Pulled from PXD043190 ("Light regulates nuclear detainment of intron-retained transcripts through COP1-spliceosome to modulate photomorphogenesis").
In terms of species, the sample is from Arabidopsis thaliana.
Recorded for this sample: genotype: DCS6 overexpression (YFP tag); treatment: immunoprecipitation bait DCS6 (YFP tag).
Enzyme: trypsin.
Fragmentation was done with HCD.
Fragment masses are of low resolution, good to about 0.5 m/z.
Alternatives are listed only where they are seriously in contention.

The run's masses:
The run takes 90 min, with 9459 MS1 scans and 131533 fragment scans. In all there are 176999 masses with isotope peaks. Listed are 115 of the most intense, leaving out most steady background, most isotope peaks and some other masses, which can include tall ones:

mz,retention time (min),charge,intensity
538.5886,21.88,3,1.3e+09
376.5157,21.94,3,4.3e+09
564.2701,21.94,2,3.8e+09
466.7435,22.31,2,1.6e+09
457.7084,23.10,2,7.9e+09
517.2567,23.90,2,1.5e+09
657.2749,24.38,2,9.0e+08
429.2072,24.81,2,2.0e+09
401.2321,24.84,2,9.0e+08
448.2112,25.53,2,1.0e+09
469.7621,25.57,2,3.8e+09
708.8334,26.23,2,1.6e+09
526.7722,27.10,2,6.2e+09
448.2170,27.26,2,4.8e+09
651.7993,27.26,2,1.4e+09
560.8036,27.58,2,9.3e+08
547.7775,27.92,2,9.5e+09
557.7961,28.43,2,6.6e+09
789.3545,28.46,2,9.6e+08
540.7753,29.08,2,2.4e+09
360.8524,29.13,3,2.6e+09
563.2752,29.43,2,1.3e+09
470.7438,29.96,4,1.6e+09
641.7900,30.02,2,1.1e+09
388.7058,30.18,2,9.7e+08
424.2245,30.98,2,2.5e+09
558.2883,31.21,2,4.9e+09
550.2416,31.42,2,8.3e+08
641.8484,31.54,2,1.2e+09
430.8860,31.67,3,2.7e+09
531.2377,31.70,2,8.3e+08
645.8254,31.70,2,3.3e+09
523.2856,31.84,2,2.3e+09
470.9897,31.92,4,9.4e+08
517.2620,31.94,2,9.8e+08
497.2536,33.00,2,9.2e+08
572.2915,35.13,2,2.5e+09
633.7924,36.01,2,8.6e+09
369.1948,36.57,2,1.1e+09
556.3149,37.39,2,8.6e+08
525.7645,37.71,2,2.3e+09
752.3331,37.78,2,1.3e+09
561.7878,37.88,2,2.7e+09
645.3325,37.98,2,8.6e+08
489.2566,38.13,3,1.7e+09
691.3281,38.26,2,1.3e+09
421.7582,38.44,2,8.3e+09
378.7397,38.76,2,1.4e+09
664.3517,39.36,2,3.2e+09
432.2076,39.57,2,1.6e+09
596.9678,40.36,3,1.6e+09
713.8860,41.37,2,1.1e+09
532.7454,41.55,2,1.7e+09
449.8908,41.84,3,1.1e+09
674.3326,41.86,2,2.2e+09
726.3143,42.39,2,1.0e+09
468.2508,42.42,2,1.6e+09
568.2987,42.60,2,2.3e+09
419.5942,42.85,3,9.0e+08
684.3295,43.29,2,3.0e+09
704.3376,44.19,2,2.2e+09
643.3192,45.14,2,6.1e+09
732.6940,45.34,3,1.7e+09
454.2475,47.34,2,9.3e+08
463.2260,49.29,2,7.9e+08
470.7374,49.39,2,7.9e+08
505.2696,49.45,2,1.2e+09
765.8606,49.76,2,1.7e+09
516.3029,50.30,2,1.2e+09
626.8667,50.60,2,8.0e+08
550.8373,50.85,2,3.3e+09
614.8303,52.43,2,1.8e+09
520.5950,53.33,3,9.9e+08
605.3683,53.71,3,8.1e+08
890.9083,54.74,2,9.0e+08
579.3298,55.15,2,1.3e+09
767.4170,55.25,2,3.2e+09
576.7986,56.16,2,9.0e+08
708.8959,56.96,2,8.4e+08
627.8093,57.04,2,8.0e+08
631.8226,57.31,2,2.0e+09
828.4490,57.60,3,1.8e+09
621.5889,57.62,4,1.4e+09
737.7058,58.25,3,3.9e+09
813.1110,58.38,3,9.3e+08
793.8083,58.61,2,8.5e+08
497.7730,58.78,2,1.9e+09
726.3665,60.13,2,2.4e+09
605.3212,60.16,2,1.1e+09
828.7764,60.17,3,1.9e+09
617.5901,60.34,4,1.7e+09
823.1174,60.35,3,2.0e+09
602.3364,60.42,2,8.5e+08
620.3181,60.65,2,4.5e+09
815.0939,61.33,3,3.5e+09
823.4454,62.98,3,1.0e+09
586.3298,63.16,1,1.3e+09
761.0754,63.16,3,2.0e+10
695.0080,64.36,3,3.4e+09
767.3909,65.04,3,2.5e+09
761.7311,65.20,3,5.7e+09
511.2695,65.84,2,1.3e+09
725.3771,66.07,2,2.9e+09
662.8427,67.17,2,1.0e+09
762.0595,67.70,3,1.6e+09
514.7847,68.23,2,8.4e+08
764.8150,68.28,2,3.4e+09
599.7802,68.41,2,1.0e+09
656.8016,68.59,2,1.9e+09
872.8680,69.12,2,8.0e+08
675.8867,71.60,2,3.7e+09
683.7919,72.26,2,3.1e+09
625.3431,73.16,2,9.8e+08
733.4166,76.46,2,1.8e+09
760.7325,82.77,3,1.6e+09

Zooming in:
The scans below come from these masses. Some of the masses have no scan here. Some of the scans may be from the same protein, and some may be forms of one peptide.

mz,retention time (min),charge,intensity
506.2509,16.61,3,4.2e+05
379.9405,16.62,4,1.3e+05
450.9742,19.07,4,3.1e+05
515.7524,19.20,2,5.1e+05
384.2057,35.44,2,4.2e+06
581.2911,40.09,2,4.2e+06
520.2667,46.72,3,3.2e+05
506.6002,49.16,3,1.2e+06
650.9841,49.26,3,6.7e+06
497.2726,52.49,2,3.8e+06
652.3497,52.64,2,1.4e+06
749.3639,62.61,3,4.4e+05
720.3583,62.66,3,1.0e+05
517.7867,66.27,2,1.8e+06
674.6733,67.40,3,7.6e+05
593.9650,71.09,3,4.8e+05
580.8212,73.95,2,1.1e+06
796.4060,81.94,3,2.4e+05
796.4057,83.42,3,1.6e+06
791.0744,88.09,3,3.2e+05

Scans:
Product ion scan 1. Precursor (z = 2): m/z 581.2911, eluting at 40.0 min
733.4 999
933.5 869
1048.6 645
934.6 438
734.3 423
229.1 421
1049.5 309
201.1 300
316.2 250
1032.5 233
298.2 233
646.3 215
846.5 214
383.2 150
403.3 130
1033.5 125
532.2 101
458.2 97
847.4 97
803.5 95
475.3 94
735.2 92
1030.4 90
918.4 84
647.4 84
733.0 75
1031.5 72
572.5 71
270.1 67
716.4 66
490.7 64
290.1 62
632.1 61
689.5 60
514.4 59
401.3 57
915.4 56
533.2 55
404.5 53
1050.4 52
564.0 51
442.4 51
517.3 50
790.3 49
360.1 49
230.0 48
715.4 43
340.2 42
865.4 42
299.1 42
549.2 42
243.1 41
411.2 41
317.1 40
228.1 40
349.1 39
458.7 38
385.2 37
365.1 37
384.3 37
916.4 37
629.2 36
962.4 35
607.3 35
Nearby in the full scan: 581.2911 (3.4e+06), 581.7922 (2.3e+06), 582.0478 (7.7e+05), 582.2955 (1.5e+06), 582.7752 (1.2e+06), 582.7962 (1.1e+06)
Fragment matches: 290.1 -> y2; 403.3 -> y3; 532.2 -> y4; 646.3 -> y5; 733.4 -> y6; 846.5 -> y7; 933.5 -> y8; 1048.6 -> y9; 229.1 -> b2; 316.2 -> b3; 385.2 -> y3-H2O; 629.2 -> y5-NH3; 715.4 -> y6-H2O; 716.4 -> y6-NH3; 915.4 -> y8-H2O; 1030.4 -> y9-H2O; 298.2 -> b3-H2O; 411.2 -> b4-H2O; 201.1 -> a2; 401.3 -> a4; 647.4 -> y5 isotope; 734.3 -> y6 isotope; 847.4 -> y7 isotope; 934.6 -> y8 isotope; 1049.5 -> y9 isotope
Assignment: IDSLSNEIDR (prob. 99%)

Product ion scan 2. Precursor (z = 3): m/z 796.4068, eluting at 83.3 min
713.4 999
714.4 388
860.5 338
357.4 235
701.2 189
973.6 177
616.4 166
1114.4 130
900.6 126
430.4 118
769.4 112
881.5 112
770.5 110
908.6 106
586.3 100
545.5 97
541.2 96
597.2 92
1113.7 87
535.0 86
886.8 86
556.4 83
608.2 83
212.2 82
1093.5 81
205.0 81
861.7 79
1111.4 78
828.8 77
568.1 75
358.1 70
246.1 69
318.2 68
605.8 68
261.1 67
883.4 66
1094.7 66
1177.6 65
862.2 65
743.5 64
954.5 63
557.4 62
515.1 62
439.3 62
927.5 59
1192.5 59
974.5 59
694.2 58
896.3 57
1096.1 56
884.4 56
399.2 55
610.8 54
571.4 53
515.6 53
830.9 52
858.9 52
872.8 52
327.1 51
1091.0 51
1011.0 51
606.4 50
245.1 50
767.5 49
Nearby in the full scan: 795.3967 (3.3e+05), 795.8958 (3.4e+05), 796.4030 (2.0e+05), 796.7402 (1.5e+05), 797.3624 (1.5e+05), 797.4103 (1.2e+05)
Fragment matches: 246.1 -> y2; 430.4 -> y4; 545.5 -> y5; 616.4 -> y6; 713.4 -> y7; 357.4 -> y7^2; 860.5 -> y8; 973.6 -> y9; 1177.6 -> y11; 900.6 -> b8; 556.4 -> b10^2; 886.8 -> b16^2; 767.5 -> b7-H2O; 714.4 -> y7 isotope; 861.7 -> y8 isotope; 974.5 -> y9 isotope
Assignment: QAPFLLDDPNVGM[Oxidation]LFPADAIAR (prob. 75%) / QAPFLLDDPNVGM[Oxidation]IFPADAIAR (prob. 25%)

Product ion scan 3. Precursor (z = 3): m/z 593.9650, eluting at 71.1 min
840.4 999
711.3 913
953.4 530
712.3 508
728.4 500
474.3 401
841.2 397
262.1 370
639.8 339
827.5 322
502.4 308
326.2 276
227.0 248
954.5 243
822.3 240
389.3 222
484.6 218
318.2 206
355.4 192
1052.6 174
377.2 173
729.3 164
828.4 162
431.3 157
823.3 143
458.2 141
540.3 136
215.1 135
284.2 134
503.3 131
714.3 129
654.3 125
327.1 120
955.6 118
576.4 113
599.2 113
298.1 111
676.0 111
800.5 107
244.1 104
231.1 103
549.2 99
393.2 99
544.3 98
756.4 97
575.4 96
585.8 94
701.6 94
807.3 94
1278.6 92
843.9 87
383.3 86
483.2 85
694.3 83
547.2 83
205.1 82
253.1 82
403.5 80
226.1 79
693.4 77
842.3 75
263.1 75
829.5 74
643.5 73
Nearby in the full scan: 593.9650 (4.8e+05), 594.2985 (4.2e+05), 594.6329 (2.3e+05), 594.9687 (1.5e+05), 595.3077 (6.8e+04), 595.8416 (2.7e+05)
Fragment matches: 262.1 -> y2; 377.2 -> y3; 540.3 -> y4; 654.3 -> y5; 711.3 -> y6; 840.4 -> y7; 953.4 -> y8; 1052.6 -> y9; 1278.6 -> y11; 639.8 -> y11^2; 205.1 -> b2; 318.2 -> b3; 431.3 -> b4; 502.4 -> b5; 599.2 -> b6; 728.4 -> b7; 827.5 -> b8; 244.1 -> y2-H2O; 694.3 -> y6-NH3; 474.3 -> a5; 503.3 -> b5 isotope; 712.3 -> y6 isotope; 729.3 -> b7 isotope; 828.4 -> b8 isotope; 841.2 -> y7 isotope; 954.5 -> y8 isotope
Assignment: FGLLAPEVLEGNYDDK (prob. 99%)

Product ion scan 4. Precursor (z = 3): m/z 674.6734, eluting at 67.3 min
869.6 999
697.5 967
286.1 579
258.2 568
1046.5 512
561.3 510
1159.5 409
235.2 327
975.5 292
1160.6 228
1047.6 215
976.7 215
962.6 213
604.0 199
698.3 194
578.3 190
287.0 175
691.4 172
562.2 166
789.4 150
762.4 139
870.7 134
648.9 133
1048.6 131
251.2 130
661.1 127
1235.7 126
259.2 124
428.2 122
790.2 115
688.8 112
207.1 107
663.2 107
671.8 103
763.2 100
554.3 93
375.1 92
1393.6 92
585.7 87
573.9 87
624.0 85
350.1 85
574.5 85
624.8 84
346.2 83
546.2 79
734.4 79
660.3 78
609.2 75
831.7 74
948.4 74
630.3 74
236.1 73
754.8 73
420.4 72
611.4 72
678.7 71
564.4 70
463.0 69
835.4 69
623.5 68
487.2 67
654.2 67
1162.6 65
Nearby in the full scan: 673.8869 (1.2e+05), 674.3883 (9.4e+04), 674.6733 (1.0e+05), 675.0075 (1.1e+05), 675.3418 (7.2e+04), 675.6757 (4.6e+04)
Fragment matches: 375.1 -> y3; 561.3 -> y5; 789.4 -> y7; 975.5 -> y8; 1046.5 -> y9; 1159.5 -> y10; 648.9 -> y11^2; 1393.6 -> y12; 697.5 -> y12^2; 754.8 -> y13^2; 286.1 -> b2; 487.2 -> y4-NH3; 611.4 -> b5-H2O; 258.2 -> a2; 835.4 -> a7; 562.2 -> y5 isotope; 976.7 -> y8 isotope; 1160.6 -> y10 isotope
Assignment: VWVEDPHLAWIDGEVTR (prob. 99%)

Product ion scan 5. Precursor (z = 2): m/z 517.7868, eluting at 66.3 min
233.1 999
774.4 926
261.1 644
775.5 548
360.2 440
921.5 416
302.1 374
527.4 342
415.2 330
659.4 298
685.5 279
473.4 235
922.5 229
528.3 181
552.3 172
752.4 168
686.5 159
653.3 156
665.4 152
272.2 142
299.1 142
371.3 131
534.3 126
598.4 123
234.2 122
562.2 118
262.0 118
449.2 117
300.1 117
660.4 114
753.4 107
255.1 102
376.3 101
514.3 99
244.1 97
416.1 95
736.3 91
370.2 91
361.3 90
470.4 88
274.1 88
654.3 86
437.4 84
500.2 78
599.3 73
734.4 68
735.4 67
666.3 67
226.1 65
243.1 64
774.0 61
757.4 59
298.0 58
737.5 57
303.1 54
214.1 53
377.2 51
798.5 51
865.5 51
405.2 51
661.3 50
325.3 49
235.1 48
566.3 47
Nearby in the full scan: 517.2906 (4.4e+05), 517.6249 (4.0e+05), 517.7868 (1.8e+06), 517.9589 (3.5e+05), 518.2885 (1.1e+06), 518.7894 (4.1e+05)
Fragment matches: 360.2 -> y3; 473.4 -> y4; 659.4 -> y5; 774.4 -> y6; 921.5 -> y7; 376.3 -> b3; 562.2 -> b4; 233.1 -> a2; 534.3 -> a4; 244.1 -> y2-NH3 or b2-NH3; 261.1 -> y2 or b2; 361.3 -> y3 isotope; 660.4 -> y5 isotope; 775.5 -> y6 isotope; 922.5 -> y7 isotope
Assignment: LFDWIVNK (prob. 98%)

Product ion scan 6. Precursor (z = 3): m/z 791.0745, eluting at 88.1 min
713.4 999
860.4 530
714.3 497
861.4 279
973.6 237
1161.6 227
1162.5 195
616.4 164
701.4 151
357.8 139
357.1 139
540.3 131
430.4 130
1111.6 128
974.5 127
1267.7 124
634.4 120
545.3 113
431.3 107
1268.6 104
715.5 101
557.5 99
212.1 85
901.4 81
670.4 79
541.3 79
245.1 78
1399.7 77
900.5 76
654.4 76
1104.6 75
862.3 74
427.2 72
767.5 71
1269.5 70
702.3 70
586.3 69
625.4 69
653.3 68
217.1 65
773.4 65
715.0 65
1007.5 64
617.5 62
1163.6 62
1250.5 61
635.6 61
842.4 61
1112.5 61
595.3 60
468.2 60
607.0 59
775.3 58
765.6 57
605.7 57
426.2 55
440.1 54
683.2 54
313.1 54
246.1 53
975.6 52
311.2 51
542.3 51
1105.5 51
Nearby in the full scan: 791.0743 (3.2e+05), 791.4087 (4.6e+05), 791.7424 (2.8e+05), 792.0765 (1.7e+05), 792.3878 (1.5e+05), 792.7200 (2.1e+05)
Fragment matches: 430.4 -> y4; 545.3 -> y5; 616.4 -> y6; 713.4 -> y7; 357.1 -> y7^2; 860.4 -> y8; 973.6 -> y9; 1104.6 -> y10; 1161.6 -> y11; 557.5 -> b5; 670.4 -> b6; 900.5 -> b8; 1111.6 -> b10; 1267.7 -> b12; 634.4 -> b12^2; 426.2 -> b4-H2O; 427.2 -> b4-NH3; 540.3 -> b5-NH3; 625.4 -> b12-H2O^2; 617.5 -> y6 isotope; 714.3 -> y7 isotope; 861.4 -> y8 isotope; 974.5 -> y9 isotope; 1105.5 -> y10 isotope; 1112.5 -> b10 isotope; 1162.5 -> y11 isotope; 1268.6 -> b12 isotope
Assignment: QAPFLLDDPNVGMLFPADAIAR (prob. 75%) / QAPFLLDDPNVGMIFPADAIAR (prob. 25%)

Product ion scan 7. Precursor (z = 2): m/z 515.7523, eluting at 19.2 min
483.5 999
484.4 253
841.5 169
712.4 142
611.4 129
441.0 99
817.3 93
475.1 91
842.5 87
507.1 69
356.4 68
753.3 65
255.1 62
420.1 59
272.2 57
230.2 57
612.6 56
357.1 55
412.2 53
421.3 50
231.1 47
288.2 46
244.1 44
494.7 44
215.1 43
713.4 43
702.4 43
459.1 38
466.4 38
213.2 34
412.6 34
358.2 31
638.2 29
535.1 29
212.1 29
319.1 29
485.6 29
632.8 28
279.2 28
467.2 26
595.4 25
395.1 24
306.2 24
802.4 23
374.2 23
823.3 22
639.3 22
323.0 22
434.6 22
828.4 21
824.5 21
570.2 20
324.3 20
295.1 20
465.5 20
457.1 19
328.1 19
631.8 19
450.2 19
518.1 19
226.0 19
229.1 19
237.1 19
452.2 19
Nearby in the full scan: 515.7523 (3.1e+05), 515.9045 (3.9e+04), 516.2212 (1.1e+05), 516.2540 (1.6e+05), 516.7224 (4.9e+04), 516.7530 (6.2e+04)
Fragment matches: 272.2 -> y2; 483.5 -> y4; 611.4 -> y5; 712.4 -> y6; 841.5 -> y7; 319.1 -> b2; 420.1 -> b3; 828.4 -> a7; 484.4 -> y4 isotope; 713.4 -> y6 isotope; 842.5 -> y7 isotope
Assignment: [Acetyl]-M[Oxidation]ETKPNPR (prob. 99%)

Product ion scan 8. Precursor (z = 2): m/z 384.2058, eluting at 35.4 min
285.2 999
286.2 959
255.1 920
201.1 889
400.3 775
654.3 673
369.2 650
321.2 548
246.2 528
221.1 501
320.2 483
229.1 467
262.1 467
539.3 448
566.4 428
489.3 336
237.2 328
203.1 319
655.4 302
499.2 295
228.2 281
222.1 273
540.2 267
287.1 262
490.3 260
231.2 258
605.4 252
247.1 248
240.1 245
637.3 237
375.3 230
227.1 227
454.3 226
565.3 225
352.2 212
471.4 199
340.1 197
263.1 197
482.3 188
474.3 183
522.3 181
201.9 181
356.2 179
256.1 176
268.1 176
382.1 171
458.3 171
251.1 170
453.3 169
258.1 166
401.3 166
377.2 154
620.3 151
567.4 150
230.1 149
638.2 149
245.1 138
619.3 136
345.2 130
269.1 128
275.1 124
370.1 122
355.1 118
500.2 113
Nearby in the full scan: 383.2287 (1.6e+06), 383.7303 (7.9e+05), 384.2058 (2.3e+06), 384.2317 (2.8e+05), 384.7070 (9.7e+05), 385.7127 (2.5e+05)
Fragment matches: 255.1 -> y2; 369.2 -> y3; 482.3 -> y4; 539.3 -> y5; 654.3 -> y6; 229.1 -> b2; 637.3 -> y6-NH3; 268.1 -> b3-H2O; 201.1 -> a2; 258.1 -> a3; 375.3 -> p-H2O^2; 370.1 -> y3 isotope; 655.4 -> y6 isotope
Assignment: IDGINVH (prob. 98%)

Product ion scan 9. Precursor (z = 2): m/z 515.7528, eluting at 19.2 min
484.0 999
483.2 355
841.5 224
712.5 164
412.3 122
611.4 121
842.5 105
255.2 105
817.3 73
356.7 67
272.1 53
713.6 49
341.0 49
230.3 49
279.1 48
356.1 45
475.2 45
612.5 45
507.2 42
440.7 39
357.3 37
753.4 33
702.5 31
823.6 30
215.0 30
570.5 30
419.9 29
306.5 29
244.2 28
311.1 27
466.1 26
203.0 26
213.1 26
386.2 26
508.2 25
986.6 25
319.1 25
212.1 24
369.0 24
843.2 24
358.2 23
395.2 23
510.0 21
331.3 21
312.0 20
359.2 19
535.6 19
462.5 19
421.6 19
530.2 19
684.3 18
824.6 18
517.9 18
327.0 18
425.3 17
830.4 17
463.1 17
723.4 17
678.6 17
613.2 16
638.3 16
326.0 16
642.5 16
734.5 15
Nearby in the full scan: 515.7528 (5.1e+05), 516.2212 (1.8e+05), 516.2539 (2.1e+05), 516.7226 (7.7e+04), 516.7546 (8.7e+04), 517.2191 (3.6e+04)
Same precursor as scan 7 and at about the same time. Recurring here: scan 7's b2, y2, y4, y5, y6 and y7.
Fragment matches: 272.1 -> y2; 386.2 -> y3; 483.2 -> y4; 611.4 -> y5; 712.5 -> y6; 356.7 -> y6^2; 841.5 -> y7; 319.1 -> b2; 255.2 -> y2-NH3; 412.3 -> y7-H2O^2; 612.5 -> y5 isotope; 713.6 -> y6 isotope; 842.5 -> y7 isotope
Assignment: [Acetyl]-M[Oxidation]ETKPNPR (prob. 99%)

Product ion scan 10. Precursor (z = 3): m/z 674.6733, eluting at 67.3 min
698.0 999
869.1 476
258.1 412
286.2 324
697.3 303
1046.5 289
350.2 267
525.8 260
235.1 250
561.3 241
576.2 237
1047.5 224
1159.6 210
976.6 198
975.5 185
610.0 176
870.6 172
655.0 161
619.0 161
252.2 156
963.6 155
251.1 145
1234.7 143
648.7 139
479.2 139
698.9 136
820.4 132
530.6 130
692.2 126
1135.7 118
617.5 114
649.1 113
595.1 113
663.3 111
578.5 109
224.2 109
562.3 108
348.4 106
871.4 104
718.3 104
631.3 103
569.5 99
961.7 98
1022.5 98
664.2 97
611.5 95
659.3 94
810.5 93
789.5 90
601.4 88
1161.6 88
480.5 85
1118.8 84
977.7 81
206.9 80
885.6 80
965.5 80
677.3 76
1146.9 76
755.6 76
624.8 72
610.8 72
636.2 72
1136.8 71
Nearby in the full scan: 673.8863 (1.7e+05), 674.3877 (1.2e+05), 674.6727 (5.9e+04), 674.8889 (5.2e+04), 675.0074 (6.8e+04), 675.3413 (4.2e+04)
The same precursor as scan 4 and at about the same time. The peaks in common include scan 4's b2, y5, y7, y8, y9, y10, y11^2 and y12^2.
Fragment matches: 561.3 -> y5; 789.5 -> y7; 975.5 -> y8; 1046.5 -> y9; 1159.6 -> y10; 648.7 -> y11^2; 697.3 -> y12^2; 869.1 -> y15^2; 286.2 -> b2; 976.6 -> b8; 617.5 -> b10^2; 659.3 -> y6-NH3; 258.1 -> a2; 562.3 -> y5 isotope; 977.7 -> b8 isotope
Assignment: VWVEDPHLAWIDGEVTR (prob. 99%)

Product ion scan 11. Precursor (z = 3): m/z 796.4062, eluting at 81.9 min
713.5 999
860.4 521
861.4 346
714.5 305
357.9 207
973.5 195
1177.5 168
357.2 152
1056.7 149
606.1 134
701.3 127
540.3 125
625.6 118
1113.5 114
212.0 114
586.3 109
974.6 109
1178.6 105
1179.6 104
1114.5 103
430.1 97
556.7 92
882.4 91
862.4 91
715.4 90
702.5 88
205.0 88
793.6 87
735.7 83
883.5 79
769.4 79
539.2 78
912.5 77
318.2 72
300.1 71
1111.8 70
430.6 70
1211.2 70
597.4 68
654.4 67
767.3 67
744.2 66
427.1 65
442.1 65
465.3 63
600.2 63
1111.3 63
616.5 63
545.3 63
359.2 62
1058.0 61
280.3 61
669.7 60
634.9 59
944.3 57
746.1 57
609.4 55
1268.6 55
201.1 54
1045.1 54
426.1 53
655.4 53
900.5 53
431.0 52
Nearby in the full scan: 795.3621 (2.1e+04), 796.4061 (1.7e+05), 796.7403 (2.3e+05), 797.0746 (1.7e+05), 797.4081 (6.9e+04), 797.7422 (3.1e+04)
Fragment matches: 430.1 -> y4; 545.3 -> y5; 713.5 -> y7; 357.2 -> y7^2; 860.4 -> y8; 973.5 -> y9; 1177.5 -> y11; 744.2 -> y14^2; 900.5 -> b8; 1111.3 -> b10; 606.1 -> b11^2; 426.1 -> b4-H2O; 427.1 -> b4-NH3; 539.2 -> b5-H2O; 540.3 -> b5-NH3; 767.3 -> b7-H2O; 882.4 -> b8-H2O; 714.5 -> y7 isotope; 861.4 -> y8 isotope; 974.6 -> y9 isotope; 1178.6 -> y11 isotope
Assignment: QAPFLLDDPNVGM[Oxidation]LFPADAIAR (prob. 65%) / QAPFLLDDPNVGM[Oxidation]IFPADAIAR (prob. 20%)

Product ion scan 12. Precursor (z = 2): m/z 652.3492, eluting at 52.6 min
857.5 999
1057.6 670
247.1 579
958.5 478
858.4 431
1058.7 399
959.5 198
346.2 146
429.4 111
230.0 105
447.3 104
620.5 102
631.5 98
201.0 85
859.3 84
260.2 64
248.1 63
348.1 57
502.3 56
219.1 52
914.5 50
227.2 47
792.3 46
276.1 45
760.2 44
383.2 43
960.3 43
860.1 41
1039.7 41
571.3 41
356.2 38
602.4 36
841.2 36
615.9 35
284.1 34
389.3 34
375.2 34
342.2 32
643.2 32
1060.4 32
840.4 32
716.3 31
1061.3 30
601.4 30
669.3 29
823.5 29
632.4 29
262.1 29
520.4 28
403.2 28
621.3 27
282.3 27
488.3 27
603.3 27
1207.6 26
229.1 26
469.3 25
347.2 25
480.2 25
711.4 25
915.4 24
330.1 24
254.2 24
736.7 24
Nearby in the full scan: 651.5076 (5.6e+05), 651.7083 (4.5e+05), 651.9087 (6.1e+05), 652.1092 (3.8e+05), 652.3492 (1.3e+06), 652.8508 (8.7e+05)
Fragment matches: 276.1 -> y2; 389.3 -> y3; 502.3 -> y4; 631.5 -> y5; 857.5 -> y7; 958.5 -> y8; 1057.6 -> y9; 247.1 -> b2; 346.2 -> b3; 447.3 -> b4; 915.4 -> b8; 229.1 -> b2-H2O; 230.0 -> b2-NH3; 219.1 -> a2; 429.4 -> y7^2 or b4-H2O; 632.4 -> y5 isotope; 858.4 -> y7 isotope; 959.5 -> y8 isotope; 1058.7 -> y9 isotope
Assignment: VM[Oxidation]VTPEEIITR (prob. 99%)

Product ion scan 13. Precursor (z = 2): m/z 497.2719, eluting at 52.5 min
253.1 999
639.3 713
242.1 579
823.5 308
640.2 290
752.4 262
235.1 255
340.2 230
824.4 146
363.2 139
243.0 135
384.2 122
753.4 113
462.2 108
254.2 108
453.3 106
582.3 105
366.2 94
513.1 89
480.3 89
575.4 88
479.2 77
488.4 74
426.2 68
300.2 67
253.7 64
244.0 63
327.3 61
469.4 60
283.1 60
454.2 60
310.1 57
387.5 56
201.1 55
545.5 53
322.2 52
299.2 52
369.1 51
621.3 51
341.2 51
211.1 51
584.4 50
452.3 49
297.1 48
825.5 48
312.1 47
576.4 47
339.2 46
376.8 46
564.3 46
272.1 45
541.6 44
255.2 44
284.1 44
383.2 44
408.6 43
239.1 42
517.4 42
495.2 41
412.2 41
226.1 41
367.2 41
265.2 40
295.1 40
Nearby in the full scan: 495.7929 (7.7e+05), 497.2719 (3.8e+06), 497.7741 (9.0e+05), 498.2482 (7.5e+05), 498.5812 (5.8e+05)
Fragment matches: 253.1 -> y2; 340.2 -> y3; 453.3 -> y4; 582.3 -> y5; 639.3 -> y6; 752.4 -> y7; 823.5 -> y8; 242.1 -> b3; 235.1 -> y2-H2O; 322.2 -> y3-H2O; 564.3 -> y5-H2O; 621.3 -> y6-H2O; 327.3 -> a4; 640.2 -> y6 isotope; 753.4 -> y7 isotope; 824.4 -> y8 isotope
Assignment: GIALGELSPH (prob. 99%)

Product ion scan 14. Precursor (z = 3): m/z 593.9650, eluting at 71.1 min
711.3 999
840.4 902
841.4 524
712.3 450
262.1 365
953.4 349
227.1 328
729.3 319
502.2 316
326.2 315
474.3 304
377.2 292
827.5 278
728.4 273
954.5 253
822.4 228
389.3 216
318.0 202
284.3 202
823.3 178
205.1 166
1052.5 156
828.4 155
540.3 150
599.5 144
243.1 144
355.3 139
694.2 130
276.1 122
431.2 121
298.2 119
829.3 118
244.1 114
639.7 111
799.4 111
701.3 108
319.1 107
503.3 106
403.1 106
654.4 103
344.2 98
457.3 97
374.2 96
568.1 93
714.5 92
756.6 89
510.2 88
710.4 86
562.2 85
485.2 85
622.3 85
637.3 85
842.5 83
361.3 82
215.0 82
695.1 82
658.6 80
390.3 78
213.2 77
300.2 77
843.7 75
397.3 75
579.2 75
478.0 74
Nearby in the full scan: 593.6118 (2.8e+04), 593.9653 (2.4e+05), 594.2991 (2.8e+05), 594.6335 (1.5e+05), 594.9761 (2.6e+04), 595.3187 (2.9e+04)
The same precursor as scan 3 and at about the same time. Shared peaks include that scan's y3, y4, y5, y6, y7, y8, y9 and y11^2.
Fragment matches: 262.1 -> y2; 377.2 -> y3; 540.3 -> y4; 654.4 -> y5; 711.3 -> y6; 840.4 -> y7; 953.4 -> y8; 1052.5 -> y9; 639.7 -> y11^2; 205.1 -> b2; 431.2 -> b4; 502.2 -> b5; 599.5 -> b6; 728.4 -> b7; 827.5 -> b8; 637.3 -> y5-NH3; 822.4 -> y7-H2O; 710.4 -> b7-H2O; 474.3 -> a5; 503.3 -> b5 isotope; 712.3 -> y6 isotope; 828.4 -> b8 isotope; 841.4 -> y7 isotope; 954.5 -> y8 isotope
Assignment: FGLLAPEVLEGNYDDK (prob. 99%)

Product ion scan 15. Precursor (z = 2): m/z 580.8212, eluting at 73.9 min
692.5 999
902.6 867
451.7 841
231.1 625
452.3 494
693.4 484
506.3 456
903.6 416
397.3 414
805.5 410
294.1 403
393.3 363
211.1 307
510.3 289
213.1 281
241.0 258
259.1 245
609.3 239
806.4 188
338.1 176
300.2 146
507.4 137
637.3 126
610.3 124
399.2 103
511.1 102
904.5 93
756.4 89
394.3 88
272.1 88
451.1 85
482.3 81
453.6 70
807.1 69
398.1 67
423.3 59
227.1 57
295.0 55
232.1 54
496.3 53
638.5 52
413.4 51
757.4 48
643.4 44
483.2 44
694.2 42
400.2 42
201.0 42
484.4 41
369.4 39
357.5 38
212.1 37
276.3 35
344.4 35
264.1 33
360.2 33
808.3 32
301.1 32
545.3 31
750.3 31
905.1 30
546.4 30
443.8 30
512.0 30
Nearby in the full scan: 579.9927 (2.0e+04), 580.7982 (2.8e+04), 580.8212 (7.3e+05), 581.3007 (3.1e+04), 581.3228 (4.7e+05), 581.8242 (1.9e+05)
Fragment matches: 294.1 -> y2; 393.3 -> y3; 506.3 -> y4; 692.5 -> y5; 805.5 -> y6; 902.6 -> y7; 451.7 -> y7^2; 259.1 -> b2; 276.3 -> y2-H2O; 241.0 -> b2-H2O; 338.1 -> b3-H2O; 637.3 -> b5-H2O; 750.3 -> b6-H2O; 231.1 -> a2; 394.3 -> y3 isotope; 507.4 -> y4 isotope; 693.4 -> y5 isotope; 806.4 -> y6 isotope; 903.6 -> y7 isotope
Assignment: EEPLWIVFK (prob. 99%)

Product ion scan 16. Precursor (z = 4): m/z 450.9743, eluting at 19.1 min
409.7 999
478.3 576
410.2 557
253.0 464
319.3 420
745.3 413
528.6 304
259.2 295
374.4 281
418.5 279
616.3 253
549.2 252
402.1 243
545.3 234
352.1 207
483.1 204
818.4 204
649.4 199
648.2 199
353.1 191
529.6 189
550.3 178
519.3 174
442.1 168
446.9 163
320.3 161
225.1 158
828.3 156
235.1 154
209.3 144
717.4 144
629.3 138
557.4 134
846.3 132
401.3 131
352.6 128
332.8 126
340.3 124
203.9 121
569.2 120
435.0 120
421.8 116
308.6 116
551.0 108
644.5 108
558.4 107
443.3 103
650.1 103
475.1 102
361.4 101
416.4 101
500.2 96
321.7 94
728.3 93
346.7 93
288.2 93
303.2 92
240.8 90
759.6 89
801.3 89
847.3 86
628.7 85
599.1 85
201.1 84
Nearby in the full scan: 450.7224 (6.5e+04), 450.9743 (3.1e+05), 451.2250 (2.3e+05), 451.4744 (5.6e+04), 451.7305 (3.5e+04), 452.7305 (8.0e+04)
Fragment matches: 818.4 -> y7; 409.7 -> y7^2; 478.3 -> y8^2; 319.3 -> y8^3; 528.6 -> y9^2; 288.2 -> b2; 545.3 -> b4; 616.3 -> b5; 745.3 -> b6; 846.3 -> b7; 728.3 -> b6-NH3; 629.3 -> y5-NH3 or y11^2; 847.3 -> b7 isotope
Assignment: MRQEAETHATEVSRR (prob. 99%)

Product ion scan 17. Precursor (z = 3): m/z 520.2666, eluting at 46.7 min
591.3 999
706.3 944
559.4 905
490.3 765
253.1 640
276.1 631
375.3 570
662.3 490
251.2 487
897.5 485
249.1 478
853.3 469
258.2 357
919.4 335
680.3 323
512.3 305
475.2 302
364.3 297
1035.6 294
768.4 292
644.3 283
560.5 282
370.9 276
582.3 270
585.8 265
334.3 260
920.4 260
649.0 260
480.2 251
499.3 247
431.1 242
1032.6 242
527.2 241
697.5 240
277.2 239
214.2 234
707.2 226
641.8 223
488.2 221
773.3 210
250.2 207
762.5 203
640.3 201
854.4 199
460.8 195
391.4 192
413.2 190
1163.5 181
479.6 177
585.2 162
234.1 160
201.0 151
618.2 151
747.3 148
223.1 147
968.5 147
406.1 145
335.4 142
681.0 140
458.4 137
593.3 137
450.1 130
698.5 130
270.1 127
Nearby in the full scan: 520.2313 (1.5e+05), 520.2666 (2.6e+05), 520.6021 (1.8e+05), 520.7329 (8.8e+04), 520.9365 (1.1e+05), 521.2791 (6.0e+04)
Fragment matches: 375.3 -> y3; 490.3 -> y4; 591.3 -> y5; 662.3 -> y6; 919.4 -> y9; 1032.6 -> y10; 585.2 -> y11^2; 641.8 -> y12^2; 640.3 -> b5; 697.5 -> b6; 768.4 -> b7; 897.5 -> b8; 968.5 -> b9; 644.3 -> y6-H2O; 249.1 -> a2; 499.3 -> a4
Assignment: YLIHLGAEATDAER (prob. 99%)

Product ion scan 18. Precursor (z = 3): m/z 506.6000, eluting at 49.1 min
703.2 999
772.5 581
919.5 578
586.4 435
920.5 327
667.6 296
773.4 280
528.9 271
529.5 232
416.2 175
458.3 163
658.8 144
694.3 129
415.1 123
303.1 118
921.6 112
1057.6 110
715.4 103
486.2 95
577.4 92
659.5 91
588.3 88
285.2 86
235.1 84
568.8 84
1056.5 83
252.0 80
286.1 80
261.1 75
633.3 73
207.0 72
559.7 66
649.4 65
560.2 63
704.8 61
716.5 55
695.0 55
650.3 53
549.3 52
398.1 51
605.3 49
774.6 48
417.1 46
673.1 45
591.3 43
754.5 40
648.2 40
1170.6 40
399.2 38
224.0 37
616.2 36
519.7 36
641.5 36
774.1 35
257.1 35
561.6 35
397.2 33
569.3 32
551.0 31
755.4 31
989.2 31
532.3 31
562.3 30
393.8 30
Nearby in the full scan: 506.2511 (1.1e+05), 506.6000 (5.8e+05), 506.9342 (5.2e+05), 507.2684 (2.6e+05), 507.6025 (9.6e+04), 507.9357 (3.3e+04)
Fragment matches: 303.1 -> y2; 416.2 -> y3; 586.4 -> y5; 715.4 -> y6; 772.5 -> y7; 919.5 -> y8; 1056.5 -> y9; 528.9 -> y9^2; 1170.6 -> y10; 667.6 -> y11^2; 703.2 -> y12^2; 285.2 -> y2-H2O; 569.3 -> y5-NH3; 486.2 -> b9-H2O^2; 658.8 -> y11-NH3^2 or y11-H2O^2; 417.1 -> y3 isotope; 716.5 -> y6 isotope; 773.4 -> y7 isotope; 920.5 -> y8 isotope
Assignment: IAYNHFGEGLIQR (prob. 99%)

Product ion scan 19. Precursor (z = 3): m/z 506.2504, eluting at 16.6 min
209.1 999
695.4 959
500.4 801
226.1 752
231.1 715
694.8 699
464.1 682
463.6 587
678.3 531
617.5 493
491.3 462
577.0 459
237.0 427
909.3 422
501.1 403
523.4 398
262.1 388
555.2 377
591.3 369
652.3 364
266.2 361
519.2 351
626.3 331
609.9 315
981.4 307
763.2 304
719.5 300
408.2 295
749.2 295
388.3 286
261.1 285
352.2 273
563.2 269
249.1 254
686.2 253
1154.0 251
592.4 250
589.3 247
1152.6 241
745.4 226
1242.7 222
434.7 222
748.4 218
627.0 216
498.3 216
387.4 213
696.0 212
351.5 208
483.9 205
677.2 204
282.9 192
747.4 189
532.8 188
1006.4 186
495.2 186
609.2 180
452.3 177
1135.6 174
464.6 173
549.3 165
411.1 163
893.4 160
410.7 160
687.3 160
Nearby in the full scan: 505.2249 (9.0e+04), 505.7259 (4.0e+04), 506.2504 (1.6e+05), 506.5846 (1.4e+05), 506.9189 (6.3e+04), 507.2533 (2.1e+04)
Fragment matches: 261.1 -> y2; 408.2 -> y3; 523.4 -> y4; 262.1 -> y4^2; 652.3 -> y5; 909.3 -> y7; 519.2 -> y8^2; 1152.6 -> y9; 577.0 -> y9^2; 626.3 -> y10^2; 694.8 -> y11^2; 266.2 -> b2; 555.2 -> b9^2; 249.1 -> b2-NH3; 500.4 -> p-H2O^3
Assignment: KHVDKEQEDFNK (prob. 99%)

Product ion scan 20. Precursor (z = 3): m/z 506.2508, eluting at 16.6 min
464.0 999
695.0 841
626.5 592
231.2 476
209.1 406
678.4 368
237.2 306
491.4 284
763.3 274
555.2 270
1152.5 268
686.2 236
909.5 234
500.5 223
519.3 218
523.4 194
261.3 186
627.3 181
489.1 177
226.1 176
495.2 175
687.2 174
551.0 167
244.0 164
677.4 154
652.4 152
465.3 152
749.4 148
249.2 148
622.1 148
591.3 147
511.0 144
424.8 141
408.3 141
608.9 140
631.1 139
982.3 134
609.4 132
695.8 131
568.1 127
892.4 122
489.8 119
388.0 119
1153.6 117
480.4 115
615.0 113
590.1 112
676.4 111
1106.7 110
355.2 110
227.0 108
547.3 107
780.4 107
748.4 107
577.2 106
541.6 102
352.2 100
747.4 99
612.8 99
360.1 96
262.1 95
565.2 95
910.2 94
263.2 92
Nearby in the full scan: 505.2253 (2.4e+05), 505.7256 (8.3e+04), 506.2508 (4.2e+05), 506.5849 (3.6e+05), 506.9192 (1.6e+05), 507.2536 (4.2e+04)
The same precursor as scan 19 and at about the same time. Recurring here: scan 19's y4, y5, y7, y8^2, y9, y9^2, y10^2 and y11^2.
Fragment matches: 261.3 -> y2; 408.3 -> y3; 523.4 -> y4; 652.4 -> y5; 780.4 -> y6; 909.5 -> y7; 519.3 -> y8^2; 1152.5 -> y9; 577.2 -> y9^2; 626.5 -> y10^2; 695.0 -> y11^2; 464.0 -> y11^3; 480.4 -> b4; 555.2 -> b9^2; 249.2 -> b2-NH3; 591.3 -> b5-NH3; 500.5 -> p-H2O^3; 1153.6 -> y9 isotope
Assignment: KHVDKEQEDFNK (prob. 99%)

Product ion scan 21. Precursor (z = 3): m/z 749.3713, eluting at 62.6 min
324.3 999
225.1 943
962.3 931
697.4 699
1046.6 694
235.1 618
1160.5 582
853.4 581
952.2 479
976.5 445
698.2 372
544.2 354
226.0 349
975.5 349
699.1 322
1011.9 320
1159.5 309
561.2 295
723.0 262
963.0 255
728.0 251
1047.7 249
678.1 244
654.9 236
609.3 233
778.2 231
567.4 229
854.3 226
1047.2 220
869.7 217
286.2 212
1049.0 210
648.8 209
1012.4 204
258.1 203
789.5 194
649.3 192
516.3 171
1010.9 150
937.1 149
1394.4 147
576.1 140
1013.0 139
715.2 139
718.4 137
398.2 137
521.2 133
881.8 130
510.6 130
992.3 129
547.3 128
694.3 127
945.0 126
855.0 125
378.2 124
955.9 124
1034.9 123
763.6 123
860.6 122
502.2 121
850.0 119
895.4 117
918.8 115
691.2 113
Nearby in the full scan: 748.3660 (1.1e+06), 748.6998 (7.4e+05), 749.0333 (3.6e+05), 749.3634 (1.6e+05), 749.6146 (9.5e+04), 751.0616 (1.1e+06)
Compared with scan 4, this peptide measures about 224.09 Da heavier. Shared peaks include that scan's y5, y7, y8, y9, y10, y11^2 and y12^2.
Fragment matches: 561.2 -> y5; 789.5 -> y7; 975.5 -> y8; 1046.6 -> y9; 1159.5 -> y10; 648.8 -> y11^2; 697.4 -> y12^2; 962.3 -> y16^2; 1011.9 -> y17^2; 225.1 -> b2; 324.3 -> b3; 609.3 -> b5; 853.4 -> b7; 544.2 -> b9^2; 258.1 -> y2-H2O; 854.3 -> b7 isotope
Assignment: SHVWVEDPHLAWIDGEVTR (prob. 99%)

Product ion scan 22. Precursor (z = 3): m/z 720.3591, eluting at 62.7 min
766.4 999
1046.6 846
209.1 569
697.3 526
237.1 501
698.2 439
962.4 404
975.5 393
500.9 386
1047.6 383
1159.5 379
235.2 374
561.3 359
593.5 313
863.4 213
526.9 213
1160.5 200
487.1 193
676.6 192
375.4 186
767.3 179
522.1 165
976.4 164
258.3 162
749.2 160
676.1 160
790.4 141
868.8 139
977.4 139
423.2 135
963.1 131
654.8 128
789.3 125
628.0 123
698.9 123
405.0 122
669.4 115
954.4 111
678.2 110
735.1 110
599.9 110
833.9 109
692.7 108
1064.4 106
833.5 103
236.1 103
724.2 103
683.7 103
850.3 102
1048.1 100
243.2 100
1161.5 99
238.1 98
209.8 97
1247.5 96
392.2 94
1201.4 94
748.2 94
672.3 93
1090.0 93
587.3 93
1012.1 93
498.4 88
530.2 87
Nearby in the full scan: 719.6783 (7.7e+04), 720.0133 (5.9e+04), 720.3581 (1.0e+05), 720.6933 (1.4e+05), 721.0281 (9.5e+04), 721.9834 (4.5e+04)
Against scan 21, the neutral mass is about 87.04 Da lighter. Shared peaks include scan 21's y5, y7, y8, y9, y10, y12^2 and y16^2. Moved by the same mass, divided by the ion's charge: that scan's b3 to 237.1 (b2 here), b7 to 766.4 (b6 here), b9^2 to 500.9 (b8^2 here).
Fragment matches: 375.4 -> y3; 561.3 -> y5; 789.3 -> y7; 975.5 -> y8; 1046.6 -> y9; 1159.5 -> y10; 697.3 -> y12^2; 868.8 -> y15^2; 962.4 -> y16^2; 237.1 -> b2; 423.2 -> b3; 766.4 -> b6; 863.4 -> b7; 500.9 -> b8^2; 209.1 -> a2; 767.3 -> b6 isotope; 976.4 -> y8 isotope; 1047.6 -> y9 isotope; 1160.5 -> y10 isotope
Assignment: HVWVEDPHLAWIDGEVTR (prob. 99%)

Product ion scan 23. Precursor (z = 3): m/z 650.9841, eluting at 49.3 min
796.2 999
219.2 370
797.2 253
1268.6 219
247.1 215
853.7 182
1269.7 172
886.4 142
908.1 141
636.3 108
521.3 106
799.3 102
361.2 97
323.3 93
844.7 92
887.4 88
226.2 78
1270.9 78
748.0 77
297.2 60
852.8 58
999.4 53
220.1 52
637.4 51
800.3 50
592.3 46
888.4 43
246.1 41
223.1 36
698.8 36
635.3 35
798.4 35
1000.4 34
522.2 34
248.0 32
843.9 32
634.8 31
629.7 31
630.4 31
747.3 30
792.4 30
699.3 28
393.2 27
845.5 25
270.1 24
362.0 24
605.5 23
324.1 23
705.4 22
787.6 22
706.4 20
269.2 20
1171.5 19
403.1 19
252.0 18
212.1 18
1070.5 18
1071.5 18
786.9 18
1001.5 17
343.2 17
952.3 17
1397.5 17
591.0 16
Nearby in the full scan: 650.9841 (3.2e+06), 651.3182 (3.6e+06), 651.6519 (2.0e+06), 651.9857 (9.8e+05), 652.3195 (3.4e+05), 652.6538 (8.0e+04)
Fragment matches: 246.1 -> y2; 393.2 -> y3; 521.3 -> y4; 636.3 -> y5; 799.3 -> y6; 886.4 -> y7; 999.4 -> y8; 1171.5 -> y10; 1268.6 -> y11; 634.8 -> y11^2; 698.8 -> y12^2; 747.3 -> y13^2; 796.2 -> y14^2; 852.8 -> y15^2; 247.1 -> b2; 361.2 -> b3; 952.3 -> b9; 853.7 -> b15^2; 843.9 -> y15-H2O^2; 219.2 -> a2; 362.0 -> b3 isotope; 522.2 -> y4 isotope; 637.4 -> y5 isotope; 800.3 -> y6 isotope; 887.4 -> y7 isotope; 1000.4 -> y8 isotope; 1269.7 -> y11 isotope
Assignment: M[Oxidation]VNPPKPGDISYDQFAR (prob. 99%)

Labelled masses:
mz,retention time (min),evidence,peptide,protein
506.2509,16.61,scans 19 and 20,KHVDKEQEDFNK,SH3P3
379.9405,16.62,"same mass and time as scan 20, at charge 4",KHVDKEQEDFNK,SH3P3
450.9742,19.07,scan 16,MRQEAETHATEVSRR,SH3P3
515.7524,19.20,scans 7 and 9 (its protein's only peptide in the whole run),[Acetyl]-M[Oxidation]ETKPNPR,CPK11 (rests on one peptide)
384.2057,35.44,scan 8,IDGINVH,XI-1
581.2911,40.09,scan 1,IDSLSNEIDR,XI-1
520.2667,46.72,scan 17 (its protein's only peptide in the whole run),YLIHLGAEATDAER,hypothetical protein (A0A7G2E1J7) (rests on one peptide)
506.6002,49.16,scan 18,IAYNHFGEGLIQR,At5g48900 (or a close relative)
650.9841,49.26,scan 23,M[Oxidation]VNPPKPGDISYDQFAR,GGAT1
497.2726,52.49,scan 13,GIALGELSPH,XI-1
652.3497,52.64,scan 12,VM[Oxidation]VTPEEIITR,XI-1
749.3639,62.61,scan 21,SHVWVEDPHLAWIDGEVTR,XI-1
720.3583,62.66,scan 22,HVWVEDPHLAWIDGEVTR,XI-1
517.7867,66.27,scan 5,LFDWIVNK,XI-1 (or a close relative)
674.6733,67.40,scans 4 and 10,VWVEDPHLAWIDGEVTR,XI-1
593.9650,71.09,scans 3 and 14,FGLLAPEVLEGNYDDK,XI-1
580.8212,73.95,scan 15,EEPLWIVFK,At5g48900 (or a close relative)
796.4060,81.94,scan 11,QAPFLLDDPNVGM[Oxidation]LFPADAIAR (I or L uncertain),GGAT1 (or a close relative)
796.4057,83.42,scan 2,QAPFLLDDPNVGM[Oxidation]LFPADAIAR (I or L uncertain),GGAT1 (or a close relative)
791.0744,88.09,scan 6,QAPFLLDDPNVGMLFPADAIAR (I or L uncertain),GGAT1 (or a close relative)

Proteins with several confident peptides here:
- Scans 1, 3, 4, 5, 8, 10, 12, 13, 14, 21 and 22: 9 peptides of Myosin-5 (XI-1, Q39160). These scans cover residues 10-35, 119-128, 373-383, 405-412, 677-692 and 971-980 of its 1520 residues. 1 of the peptides could also come from a close relative.
- Scans 2, 6, 11 and 23: 2 peptides of Glutamate--glyoxylate aminotransferase 1 (GGAT1, Q9LR30). These scans cover residues 67-88 and 338-354 of its 481 residues. 1 of the peptides could also come from a close relative.
- Scans 15 and 18: 2 peptides of Probable pectate lyase 20 (At5g48900, Q93WF1). These scans cover residues 133-141 and 283-295 of its 417 residues. Each could also come from a close relative.
- Scans 16, 19 and 20: 2 peptides of SH3 domain-containing protein 3 (SH3P3, Q8L7W0). These scans cover residues 120-131 and 163-177 of its 351 residues.